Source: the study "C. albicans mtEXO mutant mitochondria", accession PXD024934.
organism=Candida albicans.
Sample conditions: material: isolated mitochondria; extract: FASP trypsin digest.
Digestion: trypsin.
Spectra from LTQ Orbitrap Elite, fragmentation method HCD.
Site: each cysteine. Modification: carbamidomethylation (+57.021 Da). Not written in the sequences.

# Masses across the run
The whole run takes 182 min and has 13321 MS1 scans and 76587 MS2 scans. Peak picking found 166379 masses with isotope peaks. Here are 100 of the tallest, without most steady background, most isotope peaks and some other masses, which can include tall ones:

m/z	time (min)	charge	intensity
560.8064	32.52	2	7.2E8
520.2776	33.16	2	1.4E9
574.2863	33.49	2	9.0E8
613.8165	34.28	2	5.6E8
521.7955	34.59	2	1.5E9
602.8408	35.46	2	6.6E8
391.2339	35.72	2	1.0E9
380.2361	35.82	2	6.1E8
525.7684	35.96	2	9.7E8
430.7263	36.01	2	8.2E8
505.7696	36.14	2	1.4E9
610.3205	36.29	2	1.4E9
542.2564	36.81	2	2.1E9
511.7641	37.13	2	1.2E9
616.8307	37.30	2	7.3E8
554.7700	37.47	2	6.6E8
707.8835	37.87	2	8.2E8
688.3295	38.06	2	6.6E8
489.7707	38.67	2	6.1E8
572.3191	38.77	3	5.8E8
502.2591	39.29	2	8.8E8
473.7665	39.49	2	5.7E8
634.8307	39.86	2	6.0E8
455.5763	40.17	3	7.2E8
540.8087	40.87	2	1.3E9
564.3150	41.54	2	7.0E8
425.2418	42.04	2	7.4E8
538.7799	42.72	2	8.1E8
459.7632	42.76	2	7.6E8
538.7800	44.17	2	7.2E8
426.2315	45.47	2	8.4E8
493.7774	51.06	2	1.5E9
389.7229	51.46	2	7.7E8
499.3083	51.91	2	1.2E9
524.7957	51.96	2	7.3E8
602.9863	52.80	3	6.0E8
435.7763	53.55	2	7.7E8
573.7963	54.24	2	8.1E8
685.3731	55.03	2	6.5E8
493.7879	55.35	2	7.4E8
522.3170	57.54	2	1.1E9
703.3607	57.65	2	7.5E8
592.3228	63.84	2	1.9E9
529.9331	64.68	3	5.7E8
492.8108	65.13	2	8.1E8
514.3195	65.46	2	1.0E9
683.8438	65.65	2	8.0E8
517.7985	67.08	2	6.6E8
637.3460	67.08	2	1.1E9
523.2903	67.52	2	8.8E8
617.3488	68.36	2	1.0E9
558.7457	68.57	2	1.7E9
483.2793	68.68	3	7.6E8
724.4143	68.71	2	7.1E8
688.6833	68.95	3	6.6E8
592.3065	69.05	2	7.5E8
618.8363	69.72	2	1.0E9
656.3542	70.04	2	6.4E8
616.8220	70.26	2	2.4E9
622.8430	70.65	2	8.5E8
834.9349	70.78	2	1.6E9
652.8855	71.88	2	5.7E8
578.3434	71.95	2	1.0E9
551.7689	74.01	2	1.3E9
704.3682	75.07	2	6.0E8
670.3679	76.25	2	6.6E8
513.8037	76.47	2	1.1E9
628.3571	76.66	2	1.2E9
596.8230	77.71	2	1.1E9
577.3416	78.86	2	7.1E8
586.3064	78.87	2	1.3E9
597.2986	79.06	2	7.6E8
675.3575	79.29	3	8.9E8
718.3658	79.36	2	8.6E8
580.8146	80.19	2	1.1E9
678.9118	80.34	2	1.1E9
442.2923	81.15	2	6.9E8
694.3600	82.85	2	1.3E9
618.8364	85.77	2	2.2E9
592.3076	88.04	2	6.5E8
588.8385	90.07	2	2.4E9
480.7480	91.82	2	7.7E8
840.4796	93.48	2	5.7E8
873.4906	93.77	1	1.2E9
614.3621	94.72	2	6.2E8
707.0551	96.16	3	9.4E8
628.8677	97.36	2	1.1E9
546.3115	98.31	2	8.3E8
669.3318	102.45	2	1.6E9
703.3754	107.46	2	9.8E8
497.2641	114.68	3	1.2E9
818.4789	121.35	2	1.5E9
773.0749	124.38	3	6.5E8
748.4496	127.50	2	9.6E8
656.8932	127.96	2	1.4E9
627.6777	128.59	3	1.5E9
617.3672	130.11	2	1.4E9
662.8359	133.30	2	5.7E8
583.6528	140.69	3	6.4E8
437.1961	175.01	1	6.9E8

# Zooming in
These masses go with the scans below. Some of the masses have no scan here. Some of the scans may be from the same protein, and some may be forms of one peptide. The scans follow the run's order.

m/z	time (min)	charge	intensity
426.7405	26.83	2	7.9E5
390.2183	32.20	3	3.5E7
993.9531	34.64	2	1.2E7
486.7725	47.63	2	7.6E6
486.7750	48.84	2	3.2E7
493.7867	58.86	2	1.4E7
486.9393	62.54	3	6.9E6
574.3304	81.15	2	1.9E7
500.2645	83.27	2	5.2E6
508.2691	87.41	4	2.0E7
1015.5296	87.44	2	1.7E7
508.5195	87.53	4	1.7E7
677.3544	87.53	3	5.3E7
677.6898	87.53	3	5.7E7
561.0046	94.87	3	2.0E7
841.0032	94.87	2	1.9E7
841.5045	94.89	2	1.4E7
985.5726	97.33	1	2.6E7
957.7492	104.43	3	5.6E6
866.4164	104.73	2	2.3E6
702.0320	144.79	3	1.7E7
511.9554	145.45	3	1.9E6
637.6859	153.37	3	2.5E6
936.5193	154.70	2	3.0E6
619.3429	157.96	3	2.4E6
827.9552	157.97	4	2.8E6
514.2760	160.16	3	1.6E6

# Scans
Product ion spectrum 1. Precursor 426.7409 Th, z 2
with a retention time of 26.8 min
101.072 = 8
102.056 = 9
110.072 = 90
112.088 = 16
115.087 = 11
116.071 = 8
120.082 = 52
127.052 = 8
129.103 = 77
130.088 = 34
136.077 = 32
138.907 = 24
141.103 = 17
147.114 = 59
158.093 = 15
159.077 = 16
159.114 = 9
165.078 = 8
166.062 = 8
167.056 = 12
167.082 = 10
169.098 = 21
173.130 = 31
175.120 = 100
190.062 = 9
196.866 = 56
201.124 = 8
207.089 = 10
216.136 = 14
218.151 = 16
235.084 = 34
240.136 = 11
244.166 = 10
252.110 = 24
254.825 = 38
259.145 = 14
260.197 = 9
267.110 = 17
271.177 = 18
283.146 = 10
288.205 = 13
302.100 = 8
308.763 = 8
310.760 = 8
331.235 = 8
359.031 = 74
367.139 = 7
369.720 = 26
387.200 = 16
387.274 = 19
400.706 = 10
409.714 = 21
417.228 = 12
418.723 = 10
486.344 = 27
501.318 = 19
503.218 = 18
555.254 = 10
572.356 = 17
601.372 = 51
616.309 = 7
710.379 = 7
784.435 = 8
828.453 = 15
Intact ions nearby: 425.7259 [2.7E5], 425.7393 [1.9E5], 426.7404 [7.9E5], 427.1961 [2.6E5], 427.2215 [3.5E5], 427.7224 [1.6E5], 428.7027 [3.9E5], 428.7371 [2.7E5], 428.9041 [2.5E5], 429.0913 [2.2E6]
Peptide call: NHDVVLR
ID confidence: very strong, 99%
Lower-ranked matches: -
Source protein: cystathionine gamma-lyase (CYS3, Q5A362)
Explained peaks: y1 at 175.120, y2 at 288.205, y3 at 387.274, y4 at 486.344, y5 at 601.372, y6++ at 369.720, b2 at 252.110, b3 at 367.139, b5++ at 283.146, y1-NH3 at 158.093, y2-NH3 at 271.177, b2-NH3 at 235.084, imm. H at 110.072, imm. R-NH3 at 112.088

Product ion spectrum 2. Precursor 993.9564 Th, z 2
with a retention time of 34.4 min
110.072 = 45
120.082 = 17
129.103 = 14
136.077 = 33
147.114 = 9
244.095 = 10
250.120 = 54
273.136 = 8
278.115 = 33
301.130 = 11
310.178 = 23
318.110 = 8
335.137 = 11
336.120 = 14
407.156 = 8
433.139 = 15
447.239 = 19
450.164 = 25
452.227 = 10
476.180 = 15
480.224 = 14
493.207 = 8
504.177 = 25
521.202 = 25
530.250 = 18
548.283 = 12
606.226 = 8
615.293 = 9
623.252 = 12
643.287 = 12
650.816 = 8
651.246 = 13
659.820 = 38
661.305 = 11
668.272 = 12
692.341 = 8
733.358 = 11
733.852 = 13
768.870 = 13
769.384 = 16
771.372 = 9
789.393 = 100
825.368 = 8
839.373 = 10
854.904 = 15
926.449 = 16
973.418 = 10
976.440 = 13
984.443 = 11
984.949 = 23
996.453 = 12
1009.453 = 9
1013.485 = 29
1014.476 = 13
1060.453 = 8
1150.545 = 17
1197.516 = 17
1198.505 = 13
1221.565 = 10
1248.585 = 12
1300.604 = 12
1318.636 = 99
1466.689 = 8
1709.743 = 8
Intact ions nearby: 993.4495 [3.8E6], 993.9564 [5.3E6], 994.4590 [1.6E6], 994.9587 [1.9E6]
Peptide call: unassigned

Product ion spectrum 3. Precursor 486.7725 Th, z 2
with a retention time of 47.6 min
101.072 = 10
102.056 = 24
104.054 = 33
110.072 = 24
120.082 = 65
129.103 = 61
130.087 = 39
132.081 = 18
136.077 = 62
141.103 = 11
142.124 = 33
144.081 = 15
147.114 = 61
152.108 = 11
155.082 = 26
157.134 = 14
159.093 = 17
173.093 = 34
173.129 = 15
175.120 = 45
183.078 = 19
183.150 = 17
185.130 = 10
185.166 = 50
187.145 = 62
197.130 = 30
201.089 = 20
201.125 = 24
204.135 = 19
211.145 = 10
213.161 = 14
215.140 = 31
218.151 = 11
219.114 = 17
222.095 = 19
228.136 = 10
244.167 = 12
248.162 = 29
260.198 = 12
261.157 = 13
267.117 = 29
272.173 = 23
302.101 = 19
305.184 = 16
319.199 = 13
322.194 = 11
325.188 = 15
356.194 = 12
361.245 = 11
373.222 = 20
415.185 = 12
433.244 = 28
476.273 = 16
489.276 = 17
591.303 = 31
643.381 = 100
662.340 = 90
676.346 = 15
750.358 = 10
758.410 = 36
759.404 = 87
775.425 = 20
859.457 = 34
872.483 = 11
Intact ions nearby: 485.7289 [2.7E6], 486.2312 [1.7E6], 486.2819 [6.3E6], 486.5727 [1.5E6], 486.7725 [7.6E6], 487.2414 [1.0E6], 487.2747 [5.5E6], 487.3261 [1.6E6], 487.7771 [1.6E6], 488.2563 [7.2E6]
Peptide call: ITDPLNTAK
ID confidence: very strong, 99%
Lower-ranked matches: -
Source protein: Small ribosomal subunit protein bS6m (MRP17, Q5A4Z9)
Explained peaks: y1 at 147.114, y2 at 218.151, y3 at 319.199, y4 at 433.244, y6 at 643.381, y6++ at 322.194, y7 at 758.410, y8 at 859.457, b2 at 215.140, y1-H2O at 129.103, y1-NH3 at 130.087, y2-NH3 at 201.125, b2-H2O at 197.130, a2 at 187.145, int PLN at 325.188

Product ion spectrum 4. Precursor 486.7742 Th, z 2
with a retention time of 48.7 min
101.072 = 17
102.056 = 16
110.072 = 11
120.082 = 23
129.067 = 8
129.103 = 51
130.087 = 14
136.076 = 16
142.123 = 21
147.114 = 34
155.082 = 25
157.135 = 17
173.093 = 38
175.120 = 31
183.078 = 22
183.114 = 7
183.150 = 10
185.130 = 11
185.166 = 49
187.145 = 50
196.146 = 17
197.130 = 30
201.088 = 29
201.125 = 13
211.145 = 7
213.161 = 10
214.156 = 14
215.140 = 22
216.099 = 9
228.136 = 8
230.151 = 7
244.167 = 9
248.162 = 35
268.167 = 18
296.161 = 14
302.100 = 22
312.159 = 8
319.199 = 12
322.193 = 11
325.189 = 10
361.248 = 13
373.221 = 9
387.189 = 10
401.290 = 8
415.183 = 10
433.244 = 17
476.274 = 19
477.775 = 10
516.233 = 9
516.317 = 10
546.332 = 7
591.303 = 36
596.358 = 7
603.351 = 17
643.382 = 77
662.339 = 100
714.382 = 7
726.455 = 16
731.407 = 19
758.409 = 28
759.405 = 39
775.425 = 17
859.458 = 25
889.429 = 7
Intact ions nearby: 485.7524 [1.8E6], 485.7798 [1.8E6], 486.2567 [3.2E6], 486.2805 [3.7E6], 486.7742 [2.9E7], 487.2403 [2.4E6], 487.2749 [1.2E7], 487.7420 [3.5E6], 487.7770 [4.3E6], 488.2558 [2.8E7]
The same precursor as scan 3. The peaks in common include that scan's b2, y1, y3, y4, y6, y6++, y7 and y8.
Peptide call: ITDPLNTAK
ID confidence: very strong, 98%
Lower-ranked matches: -
Source protein: Small ribosomal subunit protein bS6m (MRP17, Q5A4Z9)
Explained peaks: y1 at 147.114, y3 at 319.199, y4 at 433.244, y5 at 546.332, y6 at 643.382, y6++ at 322.193, y7 at 758.409, y8 at 859.458, b2 at 215.140, y1-H2O at 129.103, y1-NH3 at 130.087, y2-NH3 at 201.125, b2-H2O at 197.130, b3-H2O at 312.159, a2 at 187.145, precursor-H2O++ at 477.775, int PLN at 325.189

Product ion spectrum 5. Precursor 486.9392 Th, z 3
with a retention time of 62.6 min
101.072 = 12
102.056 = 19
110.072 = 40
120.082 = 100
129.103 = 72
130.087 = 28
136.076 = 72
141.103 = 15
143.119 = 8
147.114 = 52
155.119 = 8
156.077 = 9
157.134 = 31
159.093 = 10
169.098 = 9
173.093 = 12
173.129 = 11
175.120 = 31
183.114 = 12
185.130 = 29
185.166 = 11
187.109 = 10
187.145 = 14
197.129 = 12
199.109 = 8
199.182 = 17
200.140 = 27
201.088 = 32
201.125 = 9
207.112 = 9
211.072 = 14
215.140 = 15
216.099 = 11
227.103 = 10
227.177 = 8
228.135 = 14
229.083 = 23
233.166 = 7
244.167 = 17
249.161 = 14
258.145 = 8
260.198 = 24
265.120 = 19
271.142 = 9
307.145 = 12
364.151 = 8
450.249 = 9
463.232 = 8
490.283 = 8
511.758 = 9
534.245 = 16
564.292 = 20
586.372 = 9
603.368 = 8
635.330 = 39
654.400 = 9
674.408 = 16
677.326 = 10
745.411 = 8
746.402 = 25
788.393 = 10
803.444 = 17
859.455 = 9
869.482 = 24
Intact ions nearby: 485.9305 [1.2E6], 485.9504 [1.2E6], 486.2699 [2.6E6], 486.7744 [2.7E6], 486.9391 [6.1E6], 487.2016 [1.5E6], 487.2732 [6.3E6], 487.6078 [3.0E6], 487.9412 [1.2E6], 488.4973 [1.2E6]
Peptide call: IAEYLSQHSAVLK
ID confidence: strong, 90%
Lower-ranked matches: -
Source protein: cystathionine gamma-lyase (CYS3, Q5A362)
Explained peaks: y1 at 147.114, y2 at 260.198, y6 at 654.400, y8 at 869.482, b2 at 185.130, y1-H2O at 129.103, y1-NH3 at 130.087, b7-NH3 at 788.393, b8-NH3++ at 463.232, a2 at 157.134, int SAV at 258.145, int AEY at 364.151, imm. Q at 101.072, imm. E at 102.056, imm. H at 110.072, imm. Y at 136.076

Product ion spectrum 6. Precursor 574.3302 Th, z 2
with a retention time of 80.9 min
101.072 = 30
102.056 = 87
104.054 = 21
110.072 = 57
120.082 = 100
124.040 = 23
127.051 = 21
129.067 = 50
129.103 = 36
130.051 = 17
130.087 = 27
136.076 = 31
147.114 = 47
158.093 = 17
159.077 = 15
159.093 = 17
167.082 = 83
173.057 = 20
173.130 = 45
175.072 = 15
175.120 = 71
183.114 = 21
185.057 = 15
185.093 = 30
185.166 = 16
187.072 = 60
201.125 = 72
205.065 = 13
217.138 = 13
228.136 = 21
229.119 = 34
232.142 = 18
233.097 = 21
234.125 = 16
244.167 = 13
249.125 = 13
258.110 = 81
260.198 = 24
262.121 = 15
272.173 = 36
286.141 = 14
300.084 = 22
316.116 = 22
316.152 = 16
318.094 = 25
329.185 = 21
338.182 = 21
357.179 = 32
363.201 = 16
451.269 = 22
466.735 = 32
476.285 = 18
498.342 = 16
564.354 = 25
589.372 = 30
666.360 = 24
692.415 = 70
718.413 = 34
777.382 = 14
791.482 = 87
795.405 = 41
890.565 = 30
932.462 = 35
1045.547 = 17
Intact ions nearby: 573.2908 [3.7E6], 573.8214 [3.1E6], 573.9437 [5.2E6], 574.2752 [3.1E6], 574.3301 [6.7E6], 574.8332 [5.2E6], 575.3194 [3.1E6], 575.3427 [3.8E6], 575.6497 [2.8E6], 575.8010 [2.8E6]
Peptide call: AGEVVQILYR
ID confidence: very strong, 99%
Lower-ranked matches: -
Source protein: DUF4536 domain-containing protein (CAALFM_CR03870WA, Q5A030)
Explained peaks: y1 at 175.120, y2 at 338.182, y3 at 451.269, y4 at 564.354, y5 at 692.415, y6 at 791.482, b2 at 129.067, b3 at 258.110, b4 at 357.179, y1-NH3 at 158.093, a2 at 101.072, a4 at 329.185, int GEV at 286.141, imm. E at 102.056, imm. Y at 136.076
Likely co-fragmented peptide: EMGEEVLHEYTQVR/3 at m/z 573.94, with y5 at 666.360, y6 at 795.405, y7 at 932.462, y8 at 1045.547

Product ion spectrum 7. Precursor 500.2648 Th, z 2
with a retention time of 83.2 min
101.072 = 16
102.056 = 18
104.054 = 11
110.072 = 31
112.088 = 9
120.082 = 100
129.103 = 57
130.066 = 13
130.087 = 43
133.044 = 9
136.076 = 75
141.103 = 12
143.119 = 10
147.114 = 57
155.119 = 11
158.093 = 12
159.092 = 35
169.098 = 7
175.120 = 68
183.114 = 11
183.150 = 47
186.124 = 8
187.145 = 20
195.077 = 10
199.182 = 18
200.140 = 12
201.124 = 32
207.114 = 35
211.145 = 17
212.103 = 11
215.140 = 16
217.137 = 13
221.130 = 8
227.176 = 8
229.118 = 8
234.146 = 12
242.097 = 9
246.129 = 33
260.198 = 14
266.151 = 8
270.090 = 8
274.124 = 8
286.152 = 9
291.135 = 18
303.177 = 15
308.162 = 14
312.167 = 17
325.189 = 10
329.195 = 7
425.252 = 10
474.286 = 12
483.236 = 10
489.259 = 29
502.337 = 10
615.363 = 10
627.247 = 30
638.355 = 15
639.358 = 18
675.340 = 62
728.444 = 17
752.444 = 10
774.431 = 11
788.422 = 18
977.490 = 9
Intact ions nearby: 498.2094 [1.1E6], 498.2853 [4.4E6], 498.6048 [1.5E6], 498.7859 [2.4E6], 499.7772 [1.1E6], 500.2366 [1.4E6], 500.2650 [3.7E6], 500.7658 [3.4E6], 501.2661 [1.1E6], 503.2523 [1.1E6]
Peptide call: NPLWWQR
ID confidence: very strong, 99%
Lower-ranked matches: -
Source protein: DUF4536 domain-containing protein (CAALFM_CR03870WA, Q5A030)
Explained peaks: y1 at 175.120, y2 at 303.177, y3 at 489.259, y4 at 675.340, y5 at 788.422, b2 at 212.103, b3 at 325.189, y1-NH3 at 158.093, y2-NH3 at 286.152, b2-NH3 at 195.077, b3-NH3 at 308.162, imm. Q at 101.072, imm. R-NH3 at 112.088, imm. W at 159.092

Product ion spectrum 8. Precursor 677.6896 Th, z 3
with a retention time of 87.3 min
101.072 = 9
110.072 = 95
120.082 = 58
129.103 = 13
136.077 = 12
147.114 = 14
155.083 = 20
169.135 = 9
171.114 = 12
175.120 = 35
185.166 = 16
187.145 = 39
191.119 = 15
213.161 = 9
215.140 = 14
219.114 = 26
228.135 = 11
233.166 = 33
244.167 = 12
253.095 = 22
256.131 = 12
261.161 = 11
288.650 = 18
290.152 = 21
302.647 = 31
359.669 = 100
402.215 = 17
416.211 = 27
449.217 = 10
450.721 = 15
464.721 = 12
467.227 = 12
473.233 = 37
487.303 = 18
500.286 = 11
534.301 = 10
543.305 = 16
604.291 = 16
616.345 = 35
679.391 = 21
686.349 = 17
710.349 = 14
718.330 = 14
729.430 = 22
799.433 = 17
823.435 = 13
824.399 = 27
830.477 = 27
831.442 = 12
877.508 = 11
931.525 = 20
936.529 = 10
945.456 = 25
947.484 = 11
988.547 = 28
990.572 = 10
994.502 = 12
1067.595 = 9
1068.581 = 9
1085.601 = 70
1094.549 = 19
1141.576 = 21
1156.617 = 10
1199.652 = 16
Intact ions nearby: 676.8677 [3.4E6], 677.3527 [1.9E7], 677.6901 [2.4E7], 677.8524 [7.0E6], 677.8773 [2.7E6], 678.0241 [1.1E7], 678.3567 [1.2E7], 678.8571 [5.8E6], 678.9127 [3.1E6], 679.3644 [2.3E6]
Peptide call: HDLTHNLNPGTTIEQALR as its M+1 isotope
ID confidence: very strong, 99%
Lower-ranked matches: -
Source protein: Small ribosomal subunit protein bS6m (MRP17, Q5A4Z9)
Explained peaks: y1 at 175.120, y4 at 487.303, y5 at 616.345, y6 at 729.430, y7 at 830.477, y8 at 931.525, y9 at 988.547, y10 at 1085.601, y10++ at 543.305, y11 at 1199.652, b2 at 253.095, b4 at 467.227, b5 at 604.291, b5++ at 302.647, b6 at 718.330, b6++ at 359.669, b7++ at 416.211, b8 at 945.456, b8++ at 473.233, y10-H2O at 1067.595, y10-NH3 at 1068.581, y10-H2O++ at 534.301, b4-H2O at 449.217, b8-NH3++ at 464.721, int PG at 155.083, int LT-CO at 187.145, int LT at 215.140, int NL at 228.135, int PGT at 256.131, imm. Q at 101.072, imm. H at 110.072

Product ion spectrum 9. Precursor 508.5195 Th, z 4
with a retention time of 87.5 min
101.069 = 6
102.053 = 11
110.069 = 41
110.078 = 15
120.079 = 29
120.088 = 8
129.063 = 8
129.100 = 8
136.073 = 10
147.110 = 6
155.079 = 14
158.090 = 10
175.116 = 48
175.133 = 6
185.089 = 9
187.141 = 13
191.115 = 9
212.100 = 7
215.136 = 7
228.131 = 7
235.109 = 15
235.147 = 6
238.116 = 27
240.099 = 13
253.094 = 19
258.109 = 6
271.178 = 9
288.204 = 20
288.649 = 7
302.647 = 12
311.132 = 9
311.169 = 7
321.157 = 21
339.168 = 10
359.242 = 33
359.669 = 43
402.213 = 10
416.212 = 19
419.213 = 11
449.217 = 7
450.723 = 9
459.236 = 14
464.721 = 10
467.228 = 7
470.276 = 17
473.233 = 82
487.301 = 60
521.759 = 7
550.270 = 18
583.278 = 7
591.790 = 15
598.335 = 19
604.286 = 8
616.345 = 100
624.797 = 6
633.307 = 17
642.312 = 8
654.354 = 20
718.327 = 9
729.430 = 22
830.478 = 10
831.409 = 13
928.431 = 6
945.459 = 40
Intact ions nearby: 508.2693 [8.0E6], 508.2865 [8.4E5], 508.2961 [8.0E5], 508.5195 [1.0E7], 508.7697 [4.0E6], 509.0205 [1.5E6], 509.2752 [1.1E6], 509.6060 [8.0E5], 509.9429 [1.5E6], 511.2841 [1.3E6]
Peptide call: HDLTHNLNPGTTIEQALR as its M+1 isotope
ID confidence: very strong, 99%
Lower-ranked matches: -
Source protein: Small ribosomal subunit protein bS6m (MRP17, Q5A4Z9)
Explained peaks: y2 at 288.204, y3 at 359.242, y4 at 487.301, y5 at 616.345, y6 at 729.430, y7 at 830.478, b2 at 253.094, b4 at 467.228, b5 at 604.286, b5++ at 302.647, b6 at 718.327, b6++ at 359.669, b7 at 831.409, b7++ at 416.212, b8 at 945.459, b8++ at 473.233, b9++ at 521.759, b10++ at 550.270, y2-NH3 at 271.178, y4-NH3 at 470.276, y5-H2O at 598.335, b4-H2O at 449.217, b8-NH3 at 928.431, b8-NH3++ at 464.721, b11-H2O++ at 591.790, b12-H2O++ at 642.312, int EQ-H2O at 240.099, int EQ at 258.109

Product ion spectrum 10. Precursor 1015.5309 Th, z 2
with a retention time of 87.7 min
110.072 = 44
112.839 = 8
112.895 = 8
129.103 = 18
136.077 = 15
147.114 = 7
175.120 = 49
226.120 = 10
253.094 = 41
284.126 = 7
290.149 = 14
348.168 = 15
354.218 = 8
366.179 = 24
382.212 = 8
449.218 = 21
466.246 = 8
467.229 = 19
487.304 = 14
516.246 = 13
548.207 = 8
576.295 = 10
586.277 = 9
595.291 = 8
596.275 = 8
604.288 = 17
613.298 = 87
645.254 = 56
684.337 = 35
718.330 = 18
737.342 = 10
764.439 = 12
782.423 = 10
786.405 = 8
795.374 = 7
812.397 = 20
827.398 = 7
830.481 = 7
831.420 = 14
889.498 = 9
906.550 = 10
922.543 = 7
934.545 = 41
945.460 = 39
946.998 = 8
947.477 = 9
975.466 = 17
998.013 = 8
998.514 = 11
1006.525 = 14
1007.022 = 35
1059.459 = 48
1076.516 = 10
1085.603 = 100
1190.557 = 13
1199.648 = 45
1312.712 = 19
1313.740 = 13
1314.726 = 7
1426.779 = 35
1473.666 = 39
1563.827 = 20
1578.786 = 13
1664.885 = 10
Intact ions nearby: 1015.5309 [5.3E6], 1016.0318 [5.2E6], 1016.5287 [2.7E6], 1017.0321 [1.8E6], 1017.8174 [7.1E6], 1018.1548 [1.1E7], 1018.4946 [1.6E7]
Peptide call: HDLTHNLNPGTTIEQALR
ID confidence: very strong, 99%
Lower-ranked matches: -
Source protein: Small ribosomal subunit protein bS6m (MRP17, Q5A4Z9)
Explained peaks: y1 at 175.120, y4 at 487.304, y7 at 830.481, y10 at 1085.603, y11 at 1199.648, y12 at 1312.712, y13 at 1426.779, y14 at 1563.827, y14++ at 782.423, y15 at 1664.885, y16++ at 889.498, y17++ at 946.998, b2 at 253.094, b3 at 366.179, b4 at 467.229, b5 at 604.288, b6 at 718.330, b7 at 831.420, b8 at 945.460, b3-H2O at 348.168, b4-H2O at 449.218, b5-H2O at 586.277, b15-H2O++ at 827.398, a5 at 576.295, precursor-H2O++ at 1006.525, precursor-NH3++ at 1007.022, int LNPG at 382.212, int LTHN at 466.246, imm. H at 110.072

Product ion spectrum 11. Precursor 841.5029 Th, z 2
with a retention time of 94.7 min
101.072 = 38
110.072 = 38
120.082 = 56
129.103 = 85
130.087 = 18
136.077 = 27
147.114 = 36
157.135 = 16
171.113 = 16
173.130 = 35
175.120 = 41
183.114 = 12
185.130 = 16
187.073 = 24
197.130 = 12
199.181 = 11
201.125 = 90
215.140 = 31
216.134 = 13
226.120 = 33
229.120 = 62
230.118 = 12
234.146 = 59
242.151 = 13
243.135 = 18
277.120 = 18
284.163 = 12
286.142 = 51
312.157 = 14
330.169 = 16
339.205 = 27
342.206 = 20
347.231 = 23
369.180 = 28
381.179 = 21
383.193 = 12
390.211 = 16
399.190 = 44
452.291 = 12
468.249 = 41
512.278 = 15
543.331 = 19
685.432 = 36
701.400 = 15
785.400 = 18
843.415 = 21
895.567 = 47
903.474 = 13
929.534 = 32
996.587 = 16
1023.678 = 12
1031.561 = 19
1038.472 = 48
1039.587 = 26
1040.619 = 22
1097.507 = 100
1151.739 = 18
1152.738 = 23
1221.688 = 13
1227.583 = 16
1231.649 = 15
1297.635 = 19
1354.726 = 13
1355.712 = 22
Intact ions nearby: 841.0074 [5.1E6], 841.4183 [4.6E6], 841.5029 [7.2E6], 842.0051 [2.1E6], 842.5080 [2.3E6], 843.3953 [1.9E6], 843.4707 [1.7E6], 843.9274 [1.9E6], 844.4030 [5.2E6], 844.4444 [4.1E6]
Peptide call: DITSLGAKPLPQIISK as its M+1 isotope
ID confidence: very strong, 99%
Lower-ranked matches: -
Source protein: Small ribosomal subunit protein bS6m (MRP17, Q5A4Z9)
Explained peaks: y1 at 147.114, y2 at 234.146, y3 at 347.231, y6 at 685.432, y8 at 895.567, b2 at 229.120, b3 at 330.169, b10 at 996.587, b12 at 1221.688, y1-H2O at 129.103, y1-NH3 at 130.087, y2-H2O at 216.134, b3-H2O at 312.157, b4-H2O at 399.190, b5-H2O at 512.278, a2 at 201.125, int LGA at 242.151, int LPQ at 339.205, int LPQI at 452.291, imm. Q at 101.072

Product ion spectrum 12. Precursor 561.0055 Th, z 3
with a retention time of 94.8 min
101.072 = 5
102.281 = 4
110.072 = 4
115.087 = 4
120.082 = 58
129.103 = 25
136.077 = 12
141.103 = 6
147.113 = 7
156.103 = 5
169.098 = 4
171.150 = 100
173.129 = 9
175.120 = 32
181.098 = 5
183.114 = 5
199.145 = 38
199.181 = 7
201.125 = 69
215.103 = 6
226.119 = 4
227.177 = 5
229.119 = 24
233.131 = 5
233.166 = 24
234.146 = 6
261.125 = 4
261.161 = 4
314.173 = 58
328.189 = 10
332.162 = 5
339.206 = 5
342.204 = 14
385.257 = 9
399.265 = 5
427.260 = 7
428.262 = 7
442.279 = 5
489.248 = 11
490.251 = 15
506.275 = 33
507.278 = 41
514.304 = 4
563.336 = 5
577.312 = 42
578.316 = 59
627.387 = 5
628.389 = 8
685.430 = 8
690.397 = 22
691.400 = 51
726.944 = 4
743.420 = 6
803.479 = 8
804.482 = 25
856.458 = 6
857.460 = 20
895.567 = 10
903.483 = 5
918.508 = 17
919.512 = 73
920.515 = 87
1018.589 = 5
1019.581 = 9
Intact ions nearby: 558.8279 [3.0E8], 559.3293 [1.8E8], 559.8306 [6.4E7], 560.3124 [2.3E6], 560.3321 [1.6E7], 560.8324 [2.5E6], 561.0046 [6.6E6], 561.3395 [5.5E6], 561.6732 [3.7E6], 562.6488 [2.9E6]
Peptide call: DITSLGAKPLPQIISK
ID confidence: strong, 90%
Lower-ranked matches: -
Source protein: Small ribosomal subunit protein bS6m (MRP17, Q5A4Z9)
Explained peaks: y1 at 147.113, y2 at 234.146, y6 at 685.430, y8 at 895.567, y14++ at 726.944, b2 at 229.119, y1-H2O at 129.103, a2 at 201.125, imm. Q at 101.072

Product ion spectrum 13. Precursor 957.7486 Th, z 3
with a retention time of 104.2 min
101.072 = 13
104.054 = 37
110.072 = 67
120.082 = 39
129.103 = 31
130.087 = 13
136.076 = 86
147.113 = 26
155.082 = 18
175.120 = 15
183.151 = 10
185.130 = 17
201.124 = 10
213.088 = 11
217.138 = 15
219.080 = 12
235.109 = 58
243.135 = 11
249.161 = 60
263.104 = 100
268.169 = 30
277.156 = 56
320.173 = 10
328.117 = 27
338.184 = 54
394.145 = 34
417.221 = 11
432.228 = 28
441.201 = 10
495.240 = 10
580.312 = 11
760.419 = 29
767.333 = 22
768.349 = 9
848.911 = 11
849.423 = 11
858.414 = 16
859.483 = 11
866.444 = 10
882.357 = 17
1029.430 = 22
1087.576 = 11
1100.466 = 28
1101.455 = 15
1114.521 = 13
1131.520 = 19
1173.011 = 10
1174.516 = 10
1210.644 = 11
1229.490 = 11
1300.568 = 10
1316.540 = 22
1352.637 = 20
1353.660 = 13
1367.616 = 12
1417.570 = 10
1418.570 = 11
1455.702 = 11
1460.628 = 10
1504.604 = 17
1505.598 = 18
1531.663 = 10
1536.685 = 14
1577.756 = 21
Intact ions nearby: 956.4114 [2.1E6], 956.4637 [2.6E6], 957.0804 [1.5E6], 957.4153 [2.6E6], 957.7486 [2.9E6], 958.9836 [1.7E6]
Peptide call: no reliable match

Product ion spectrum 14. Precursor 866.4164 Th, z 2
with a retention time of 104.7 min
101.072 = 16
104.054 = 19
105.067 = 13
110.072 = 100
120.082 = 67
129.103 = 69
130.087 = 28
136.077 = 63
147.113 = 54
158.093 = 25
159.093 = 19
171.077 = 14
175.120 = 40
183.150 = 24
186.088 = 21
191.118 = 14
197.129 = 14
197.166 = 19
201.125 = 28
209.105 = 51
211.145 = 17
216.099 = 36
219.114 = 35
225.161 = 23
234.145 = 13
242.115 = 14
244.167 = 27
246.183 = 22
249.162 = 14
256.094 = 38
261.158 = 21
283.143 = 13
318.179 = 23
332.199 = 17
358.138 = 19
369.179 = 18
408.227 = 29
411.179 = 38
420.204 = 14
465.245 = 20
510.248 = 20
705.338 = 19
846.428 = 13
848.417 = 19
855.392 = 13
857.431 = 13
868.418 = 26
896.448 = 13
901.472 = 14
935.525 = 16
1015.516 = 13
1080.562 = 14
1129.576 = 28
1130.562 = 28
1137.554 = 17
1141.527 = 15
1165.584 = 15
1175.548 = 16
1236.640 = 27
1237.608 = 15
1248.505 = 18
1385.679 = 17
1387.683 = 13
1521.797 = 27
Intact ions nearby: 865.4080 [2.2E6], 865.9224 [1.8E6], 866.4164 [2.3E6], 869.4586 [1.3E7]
Peptide call: SQMPLAGNIDGLDMGGR
ID confidence: strong, 90%
Lower-ranked matches: -
Source protein: Ketopantoate reductase C-terminal domain-containing protein (CAALFM_C111770CA, A0A1D8PF76)
Explained peaks: y1 at 175.120, y4 at 420.204, y7 at 705.338, y12 at 1175.548, y14 at 1385.679, b2 at 216.099, y1-NH3 at 158.093, imm. Q at 101.072, imm. M at 104.054

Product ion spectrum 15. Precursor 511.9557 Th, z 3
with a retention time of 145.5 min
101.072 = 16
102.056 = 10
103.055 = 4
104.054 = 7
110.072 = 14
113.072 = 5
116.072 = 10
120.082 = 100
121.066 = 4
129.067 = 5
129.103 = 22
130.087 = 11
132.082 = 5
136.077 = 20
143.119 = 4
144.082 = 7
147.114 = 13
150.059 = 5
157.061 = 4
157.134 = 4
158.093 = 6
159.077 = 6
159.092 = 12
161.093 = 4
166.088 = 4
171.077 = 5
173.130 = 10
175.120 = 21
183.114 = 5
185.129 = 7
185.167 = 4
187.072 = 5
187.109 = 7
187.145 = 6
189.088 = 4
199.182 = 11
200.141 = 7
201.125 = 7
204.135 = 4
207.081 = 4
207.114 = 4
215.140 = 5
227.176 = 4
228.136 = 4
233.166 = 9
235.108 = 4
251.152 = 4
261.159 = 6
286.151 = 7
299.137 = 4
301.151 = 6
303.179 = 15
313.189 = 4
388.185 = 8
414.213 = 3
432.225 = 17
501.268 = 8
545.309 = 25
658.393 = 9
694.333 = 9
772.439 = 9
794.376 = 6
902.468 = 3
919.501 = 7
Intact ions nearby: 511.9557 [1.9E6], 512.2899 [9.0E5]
Peptide call: STQALLFNLLEQR as its M+1 isotope
ID confidence: very strong, 99%
Lower-ranked matches: -
Source protein: Protein SDA1 (SDA1, Q59PR7)
Explained peaks: y1 at 175.120, y2 at 303.179, y3 at 432.225, y4 at 545.309, y5 at 658.393, y6 at 772.439, y7 at 919.501, b2 at 189.088, b4 at 388.185, b5 at 501.268, y1-NH3 at 158.093, y2-NH3 at 286.151, y3-H2O at 414.213, y7-NH3 at 902.468, b2-H2O at 171.077, b3-H2O at 299.137, a2 at 161.093, int AL-CO at 157.134, int AL at 185.129, int LL-CO at 199.182, int NL-CO at 200.141, int LL at 227.176, int NL at 228.136, int LF-CO at 233.166, int LF at 261.159, int TQA at 301.151, int QAL at 313.189, imm. Q at 101.072, imm. E at 102.056, imm. F at 120.082

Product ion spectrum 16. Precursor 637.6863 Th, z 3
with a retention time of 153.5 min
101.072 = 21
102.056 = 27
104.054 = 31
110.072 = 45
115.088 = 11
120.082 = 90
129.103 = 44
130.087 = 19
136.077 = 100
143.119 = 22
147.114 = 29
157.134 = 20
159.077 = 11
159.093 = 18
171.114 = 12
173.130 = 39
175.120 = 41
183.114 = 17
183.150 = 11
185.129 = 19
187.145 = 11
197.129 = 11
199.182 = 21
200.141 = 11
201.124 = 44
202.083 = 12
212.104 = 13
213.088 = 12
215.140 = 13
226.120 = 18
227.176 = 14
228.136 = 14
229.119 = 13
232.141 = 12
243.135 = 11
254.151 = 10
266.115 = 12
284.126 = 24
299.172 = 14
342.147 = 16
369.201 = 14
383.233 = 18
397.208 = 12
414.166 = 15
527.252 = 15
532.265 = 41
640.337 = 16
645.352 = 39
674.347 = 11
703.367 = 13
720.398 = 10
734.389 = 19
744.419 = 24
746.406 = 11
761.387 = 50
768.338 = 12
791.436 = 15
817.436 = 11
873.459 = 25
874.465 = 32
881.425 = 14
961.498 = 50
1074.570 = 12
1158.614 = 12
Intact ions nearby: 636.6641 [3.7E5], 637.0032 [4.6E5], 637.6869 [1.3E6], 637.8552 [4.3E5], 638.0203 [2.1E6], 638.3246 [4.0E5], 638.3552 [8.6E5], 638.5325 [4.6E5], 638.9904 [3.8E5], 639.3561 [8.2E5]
Peptide call: LPNSDIITALEVLYHGR
ID confidence: very strong, 98%
Lower-ranked matches: -
Source protein: Mediator of RNA polymerase II transcription subunit 14 (MED14, Q5AG31)
Explained peaks: y1 at 175.120, y2 at 232.141, y3 at 369.201, y4 at 532.265, y5 at 645.352, y6 at 744.419, y7 at 873.459, y10 at 1158.614, b5 at 527.252, b6 at 640.337, a2 at 183.150, int PNSD at 414.166, imm. E at 102.056, imm. H at 110.072, imm. Y at 136.077

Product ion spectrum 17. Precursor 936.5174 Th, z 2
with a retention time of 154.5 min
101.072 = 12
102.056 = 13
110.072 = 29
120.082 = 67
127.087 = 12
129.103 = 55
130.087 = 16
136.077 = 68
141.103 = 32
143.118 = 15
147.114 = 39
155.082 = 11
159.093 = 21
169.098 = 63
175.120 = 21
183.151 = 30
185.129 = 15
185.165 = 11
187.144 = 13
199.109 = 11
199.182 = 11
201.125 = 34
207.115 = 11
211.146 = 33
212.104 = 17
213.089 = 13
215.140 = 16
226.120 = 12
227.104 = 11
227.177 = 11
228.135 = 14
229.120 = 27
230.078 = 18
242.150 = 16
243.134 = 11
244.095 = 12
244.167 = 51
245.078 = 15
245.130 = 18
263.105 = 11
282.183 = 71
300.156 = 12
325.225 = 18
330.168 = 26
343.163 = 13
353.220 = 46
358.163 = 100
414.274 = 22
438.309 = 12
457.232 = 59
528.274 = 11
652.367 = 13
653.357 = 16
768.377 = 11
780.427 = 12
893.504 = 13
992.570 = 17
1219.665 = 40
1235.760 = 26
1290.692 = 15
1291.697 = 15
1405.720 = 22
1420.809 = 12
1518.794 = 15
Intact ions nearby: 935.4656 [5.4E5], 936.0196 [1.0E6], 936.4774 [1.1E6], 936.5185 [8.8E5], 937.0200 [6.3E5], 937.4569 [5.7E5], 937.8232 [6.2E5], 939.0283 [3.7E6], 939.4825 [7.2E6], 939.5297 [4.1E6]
Peptide call: APLAIDAPLLQDLTEYK as its M+1 isotope
ID confidence: very strong, 99%
Lower-ranked matches: -
Source protein: Protein SDA1 (SDA1, Q59PR7)
Explained peaks: y1 at 147.114, y5 at 653.357, y6 at 768.377, y10 at 1219.665, y11 at 1290.692, y12 at 1405.720, y13 at 1518.794, b2 at 169.098, b3 at 282.183, b4 at 353.220, b7 at 652.367, y1-H2O at 129.103, y1-NH3 at 130.087, a2 at 141.103, a4 at 325.225, int AID at 300.156, int DLT at 330.168, imm. Q at 101.072, imm. E at 102.056, imm. Y at 136.077, y11 iso1 at 1291.697

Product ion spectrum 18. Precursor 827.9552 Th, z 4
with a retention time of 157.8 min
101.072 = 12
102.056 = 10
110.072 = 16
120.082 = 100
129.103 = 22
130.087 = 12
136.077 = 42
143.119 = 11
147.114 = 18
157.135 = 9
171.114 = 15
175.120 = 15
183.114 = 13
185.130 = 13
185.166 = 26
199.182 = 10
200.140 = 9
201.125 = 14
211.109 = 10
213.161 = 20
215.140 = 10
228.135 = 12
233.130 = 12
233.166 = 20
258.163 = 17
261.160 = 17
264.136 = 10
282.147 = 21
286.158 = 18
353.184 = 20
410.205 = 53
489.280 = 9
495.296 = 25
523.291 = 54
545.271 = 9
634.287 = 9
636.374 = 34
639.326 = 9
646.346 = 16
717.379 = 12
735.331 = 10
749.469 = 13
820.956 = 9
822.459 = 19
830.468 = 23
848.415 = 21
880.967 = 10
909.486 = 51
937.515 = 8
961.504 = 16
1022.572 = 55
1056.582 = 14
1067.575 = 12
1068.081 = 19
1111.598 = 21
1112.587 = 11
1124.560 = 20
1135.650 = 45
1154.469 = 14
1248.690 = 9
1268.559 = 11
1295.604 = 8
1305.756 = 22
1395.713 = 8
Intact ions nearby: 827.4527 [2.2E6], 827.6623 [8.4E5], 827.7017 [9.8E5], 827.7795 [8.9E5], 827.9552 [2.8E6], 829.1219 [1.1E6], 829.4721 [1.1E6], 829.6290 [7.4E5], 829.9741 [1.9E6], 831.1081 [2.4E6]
Peptide call: VLLAVDNTFLSPYLSNPLTHGADVVVHSVTK as its M+2 isotope
ID confidence: strong, 85%
Lower-ranked matches: -
Source protein: cystathionine gamma-lyase (CYS3, Q5A362)
Explained peaks: y1 at 147.114, y5++ at 286.158, y11 at 1111.598, y12 at 1248.690, y17++ at 880.967, y18++ at 937.515, y20++ at 1067.575, b2 at 213.161, y1-H2O at 129.103, y1-NH3 at 130.087, a2 at 185.166, imm. H at 110.072, imm. F at 120.082, imm. Y at 136.077, y20++ iso1 at 1068.081

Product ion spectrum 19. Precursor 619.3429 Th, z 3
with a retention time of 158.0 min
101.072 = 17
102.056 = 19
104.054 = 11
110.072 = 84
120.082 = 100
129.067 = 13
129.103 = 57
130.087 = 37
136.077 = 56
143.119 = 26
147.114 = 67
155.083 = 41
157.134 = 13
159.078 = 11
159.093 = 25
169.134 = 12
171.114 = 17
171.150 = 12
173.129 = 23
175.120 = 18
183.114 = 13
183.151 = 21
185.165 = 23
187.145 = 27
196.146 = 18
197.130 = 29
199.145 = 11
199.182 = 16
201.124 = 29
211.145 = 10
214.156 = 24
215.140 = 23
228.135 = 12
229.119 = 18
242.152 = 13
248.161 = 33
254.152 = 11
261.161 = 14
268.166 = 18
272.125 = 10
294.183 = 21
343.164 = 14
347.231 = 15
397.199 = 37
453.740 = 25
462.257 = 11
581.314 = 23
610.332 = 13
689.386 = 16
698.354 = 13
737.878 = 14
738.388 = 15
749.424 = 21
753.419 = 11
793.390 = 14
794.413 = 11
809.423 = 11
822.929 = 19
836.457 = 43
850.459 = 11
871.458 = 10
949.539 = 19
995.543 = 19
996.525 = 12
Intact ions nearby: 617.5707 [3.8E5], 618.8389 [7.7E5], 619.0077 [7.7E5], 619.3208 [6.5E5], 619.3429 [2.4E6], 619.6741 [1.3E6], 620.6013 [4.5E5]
Peptide call: LPGISETAHIFAGVDVTK as its M+1 isotope
ID confidence: strong, 90%
Lower-ranked matches: -
Source protein: Succinate dehydrogenase [ubiquinone] flavoprotein subunit, mitochondrial (SDH12, Q5A1E8)
Explained peaks: y1 at 147.114, y2 at 248.161, y3 at 347.231, y4 at 462.257, y7 at 689.386, y8 at 836.457, y9 at 949.539, y14++ at 737.878, y16++ at 822.929, y17++ at 871.458, y17+++ at 581.314, b2 at 211.145, b3 at 268.166, b9++ at 453.740, y1-H2O at 129.103, y1-NH3 at 130.087, b12-H2O++ at 610.332, a2 at 183.151, int AGV at 228.135, int GVD at 272.125, int AGVD at 343.164, imm. E at 102.056, imm. H at 110.072, imm. F at 120.082

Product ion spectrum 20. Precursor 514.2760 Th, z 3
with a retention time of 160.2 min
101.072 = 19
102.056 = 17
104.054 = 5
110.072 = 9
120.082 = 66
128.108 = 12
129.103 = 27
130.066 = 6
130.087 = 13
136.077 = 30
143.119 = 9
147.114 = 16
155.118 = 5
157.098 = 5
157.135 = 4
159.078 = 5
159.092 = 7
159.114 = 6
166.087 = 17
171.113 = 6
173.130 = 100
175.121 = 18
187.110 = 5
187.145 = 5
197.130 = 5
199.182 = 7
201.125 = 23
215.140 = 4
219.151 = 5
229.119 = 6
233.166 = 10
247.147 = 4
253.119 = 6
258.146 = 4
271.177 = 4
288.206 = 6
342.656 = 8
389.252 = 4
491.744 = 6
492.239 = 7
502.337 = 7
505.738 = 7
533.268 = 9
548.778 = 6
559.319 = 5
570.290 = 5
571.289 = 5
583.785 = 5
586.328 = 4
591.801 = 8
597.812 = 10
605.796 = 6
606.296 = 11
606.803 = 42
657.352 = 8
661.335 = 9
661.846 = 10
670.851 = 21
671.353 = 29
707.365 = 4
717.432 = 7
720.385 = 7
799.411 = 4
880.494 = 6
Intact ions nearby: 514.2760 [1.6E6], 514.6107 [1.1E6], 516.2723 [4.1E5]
Peptide call: SIMSEIYSQLLTR
ID confidence: very strong, 98%
Lower-ranked matches: -
Source protein: Mediator of RNA polymerase II transcription subunit 14 (MED14, Q5AG31)
Explained peaks: y1 at 175.121, y3 at 389.252, y4 at 502.337, y6 at 717.432, y7 at 880.494, y11++ at 670.851, b2 at 201.125, b6 at 661.335, y11-H2O++ at 661.846, a2 at 173.130, imm. Q at 101.072, imm. E at 102.056, imm. M at 104.054, imm. Y at 136.077, y11++ iso1 at 671.353

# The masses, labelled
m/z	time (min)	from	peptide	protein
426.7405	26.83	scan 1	NHDVVLR	CYS3
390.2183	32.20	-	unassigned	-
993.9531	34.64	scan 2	unassigned	-
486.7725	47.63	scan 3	ITDPLNTAK	MRP17
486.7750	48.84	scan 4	ITDPLNTAK	MRP17
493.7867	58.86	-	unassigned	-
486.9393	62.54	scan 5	IAEYLSQHSAVLK	CYS3
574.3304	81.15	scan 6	AGEVVQILYR	DUF4536 domain-containing protein (Q5A030)
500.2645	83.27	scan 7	NPLWWQR	DUF4536 domain-containing protein (Q5A030)
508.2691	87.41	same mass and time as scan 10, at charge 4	HDLTHNLNPGTTIEQALR	MRP17
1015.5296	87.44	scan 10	HDLTHNLNPGTTIEQALR	MRP17
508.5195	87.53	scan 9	HDLTHNLNPGTTIEQALR as its M+1 isotope	MRP17
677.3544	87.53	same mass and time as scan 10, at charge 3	HDLTHNLNPGTTIEQALR	MRP17
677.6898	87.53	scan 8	HDLTHNLNPGTTIEQALR as its M+1 isotope	MRP17
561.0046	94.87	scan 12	DITSLGAKPLPQIISK	MRP17
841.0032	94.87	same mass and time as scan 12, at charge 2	DITSLGAKPLPQIISK	MRP17
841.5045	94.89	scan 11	DITSLGAKPLPQIISK as its M+1 isotope	MRP17
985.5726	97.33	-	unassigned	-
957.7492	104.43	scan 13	unassigned	-
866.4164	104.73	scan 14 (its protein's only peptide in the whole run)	SQMPLAGNIDGLDMGGR	Ketopantoate reductase C-terminal domain-containing protein (A0A1D8PF76) (rests on one peptide)
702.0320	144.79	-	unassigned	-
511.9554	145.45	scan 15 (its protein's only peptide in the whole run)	STQALLFNLLEQR as its M+1 isotope	SDA1 (rests on one peptide)
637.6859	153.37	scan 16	LPNSDIITALEVLYHGR	MED14
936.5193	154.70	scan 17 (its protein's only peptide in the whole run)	APLAIDAPLLQDLTEYK as its M+1 isotope	SDA1 (rests on one peptide)
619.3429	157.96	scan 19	LPGISETAHIFAGVDVTK as its M+1 isotope	SDH12
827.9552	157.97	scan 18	VLLAVDNTFLSPYLSNPLTHGADVVVHSVTK as its M+2 isotope	CYS3
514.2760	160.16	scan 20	SIMSEIYSQLLTR	MED14

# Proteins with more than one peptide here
- Scans 1, 5 and 18: 3 peptides of cystathionine gamma-lyase (CYS3, Q5A362). These scans cover residues 179-209, 273-285 and 296-302 of its 399 residues.
- Scans 3, 4, 8, 9, 10, 11 and 12: 3 peptides of Small ribosomal subunit protein bS6m (MRP17, Q5A4Z9). These scans cover residues 11-19, 41-56 and 99-116 of its 119 residues.
- Scans 6 and 7: 2 peptides of DUF4536 domain-containing protein (CAALFM_CR03870WA, Q5A030). These scans cover residues 64-70 and 87-96 of its 100 residues.
- Scans 15 and 17: 2 peptides of Protein SDA1 (SDA1, Q59PR7). These scans cover residues 170-182 and 419-435 of its 759 residues.
- Scans 16 and 20: 2 peptides of Mediator of RNA polymerase II transcription subunit 14 (MED14, Q5AG31). These scans cover residues 129-145 and 455-467 of its 1261 residues.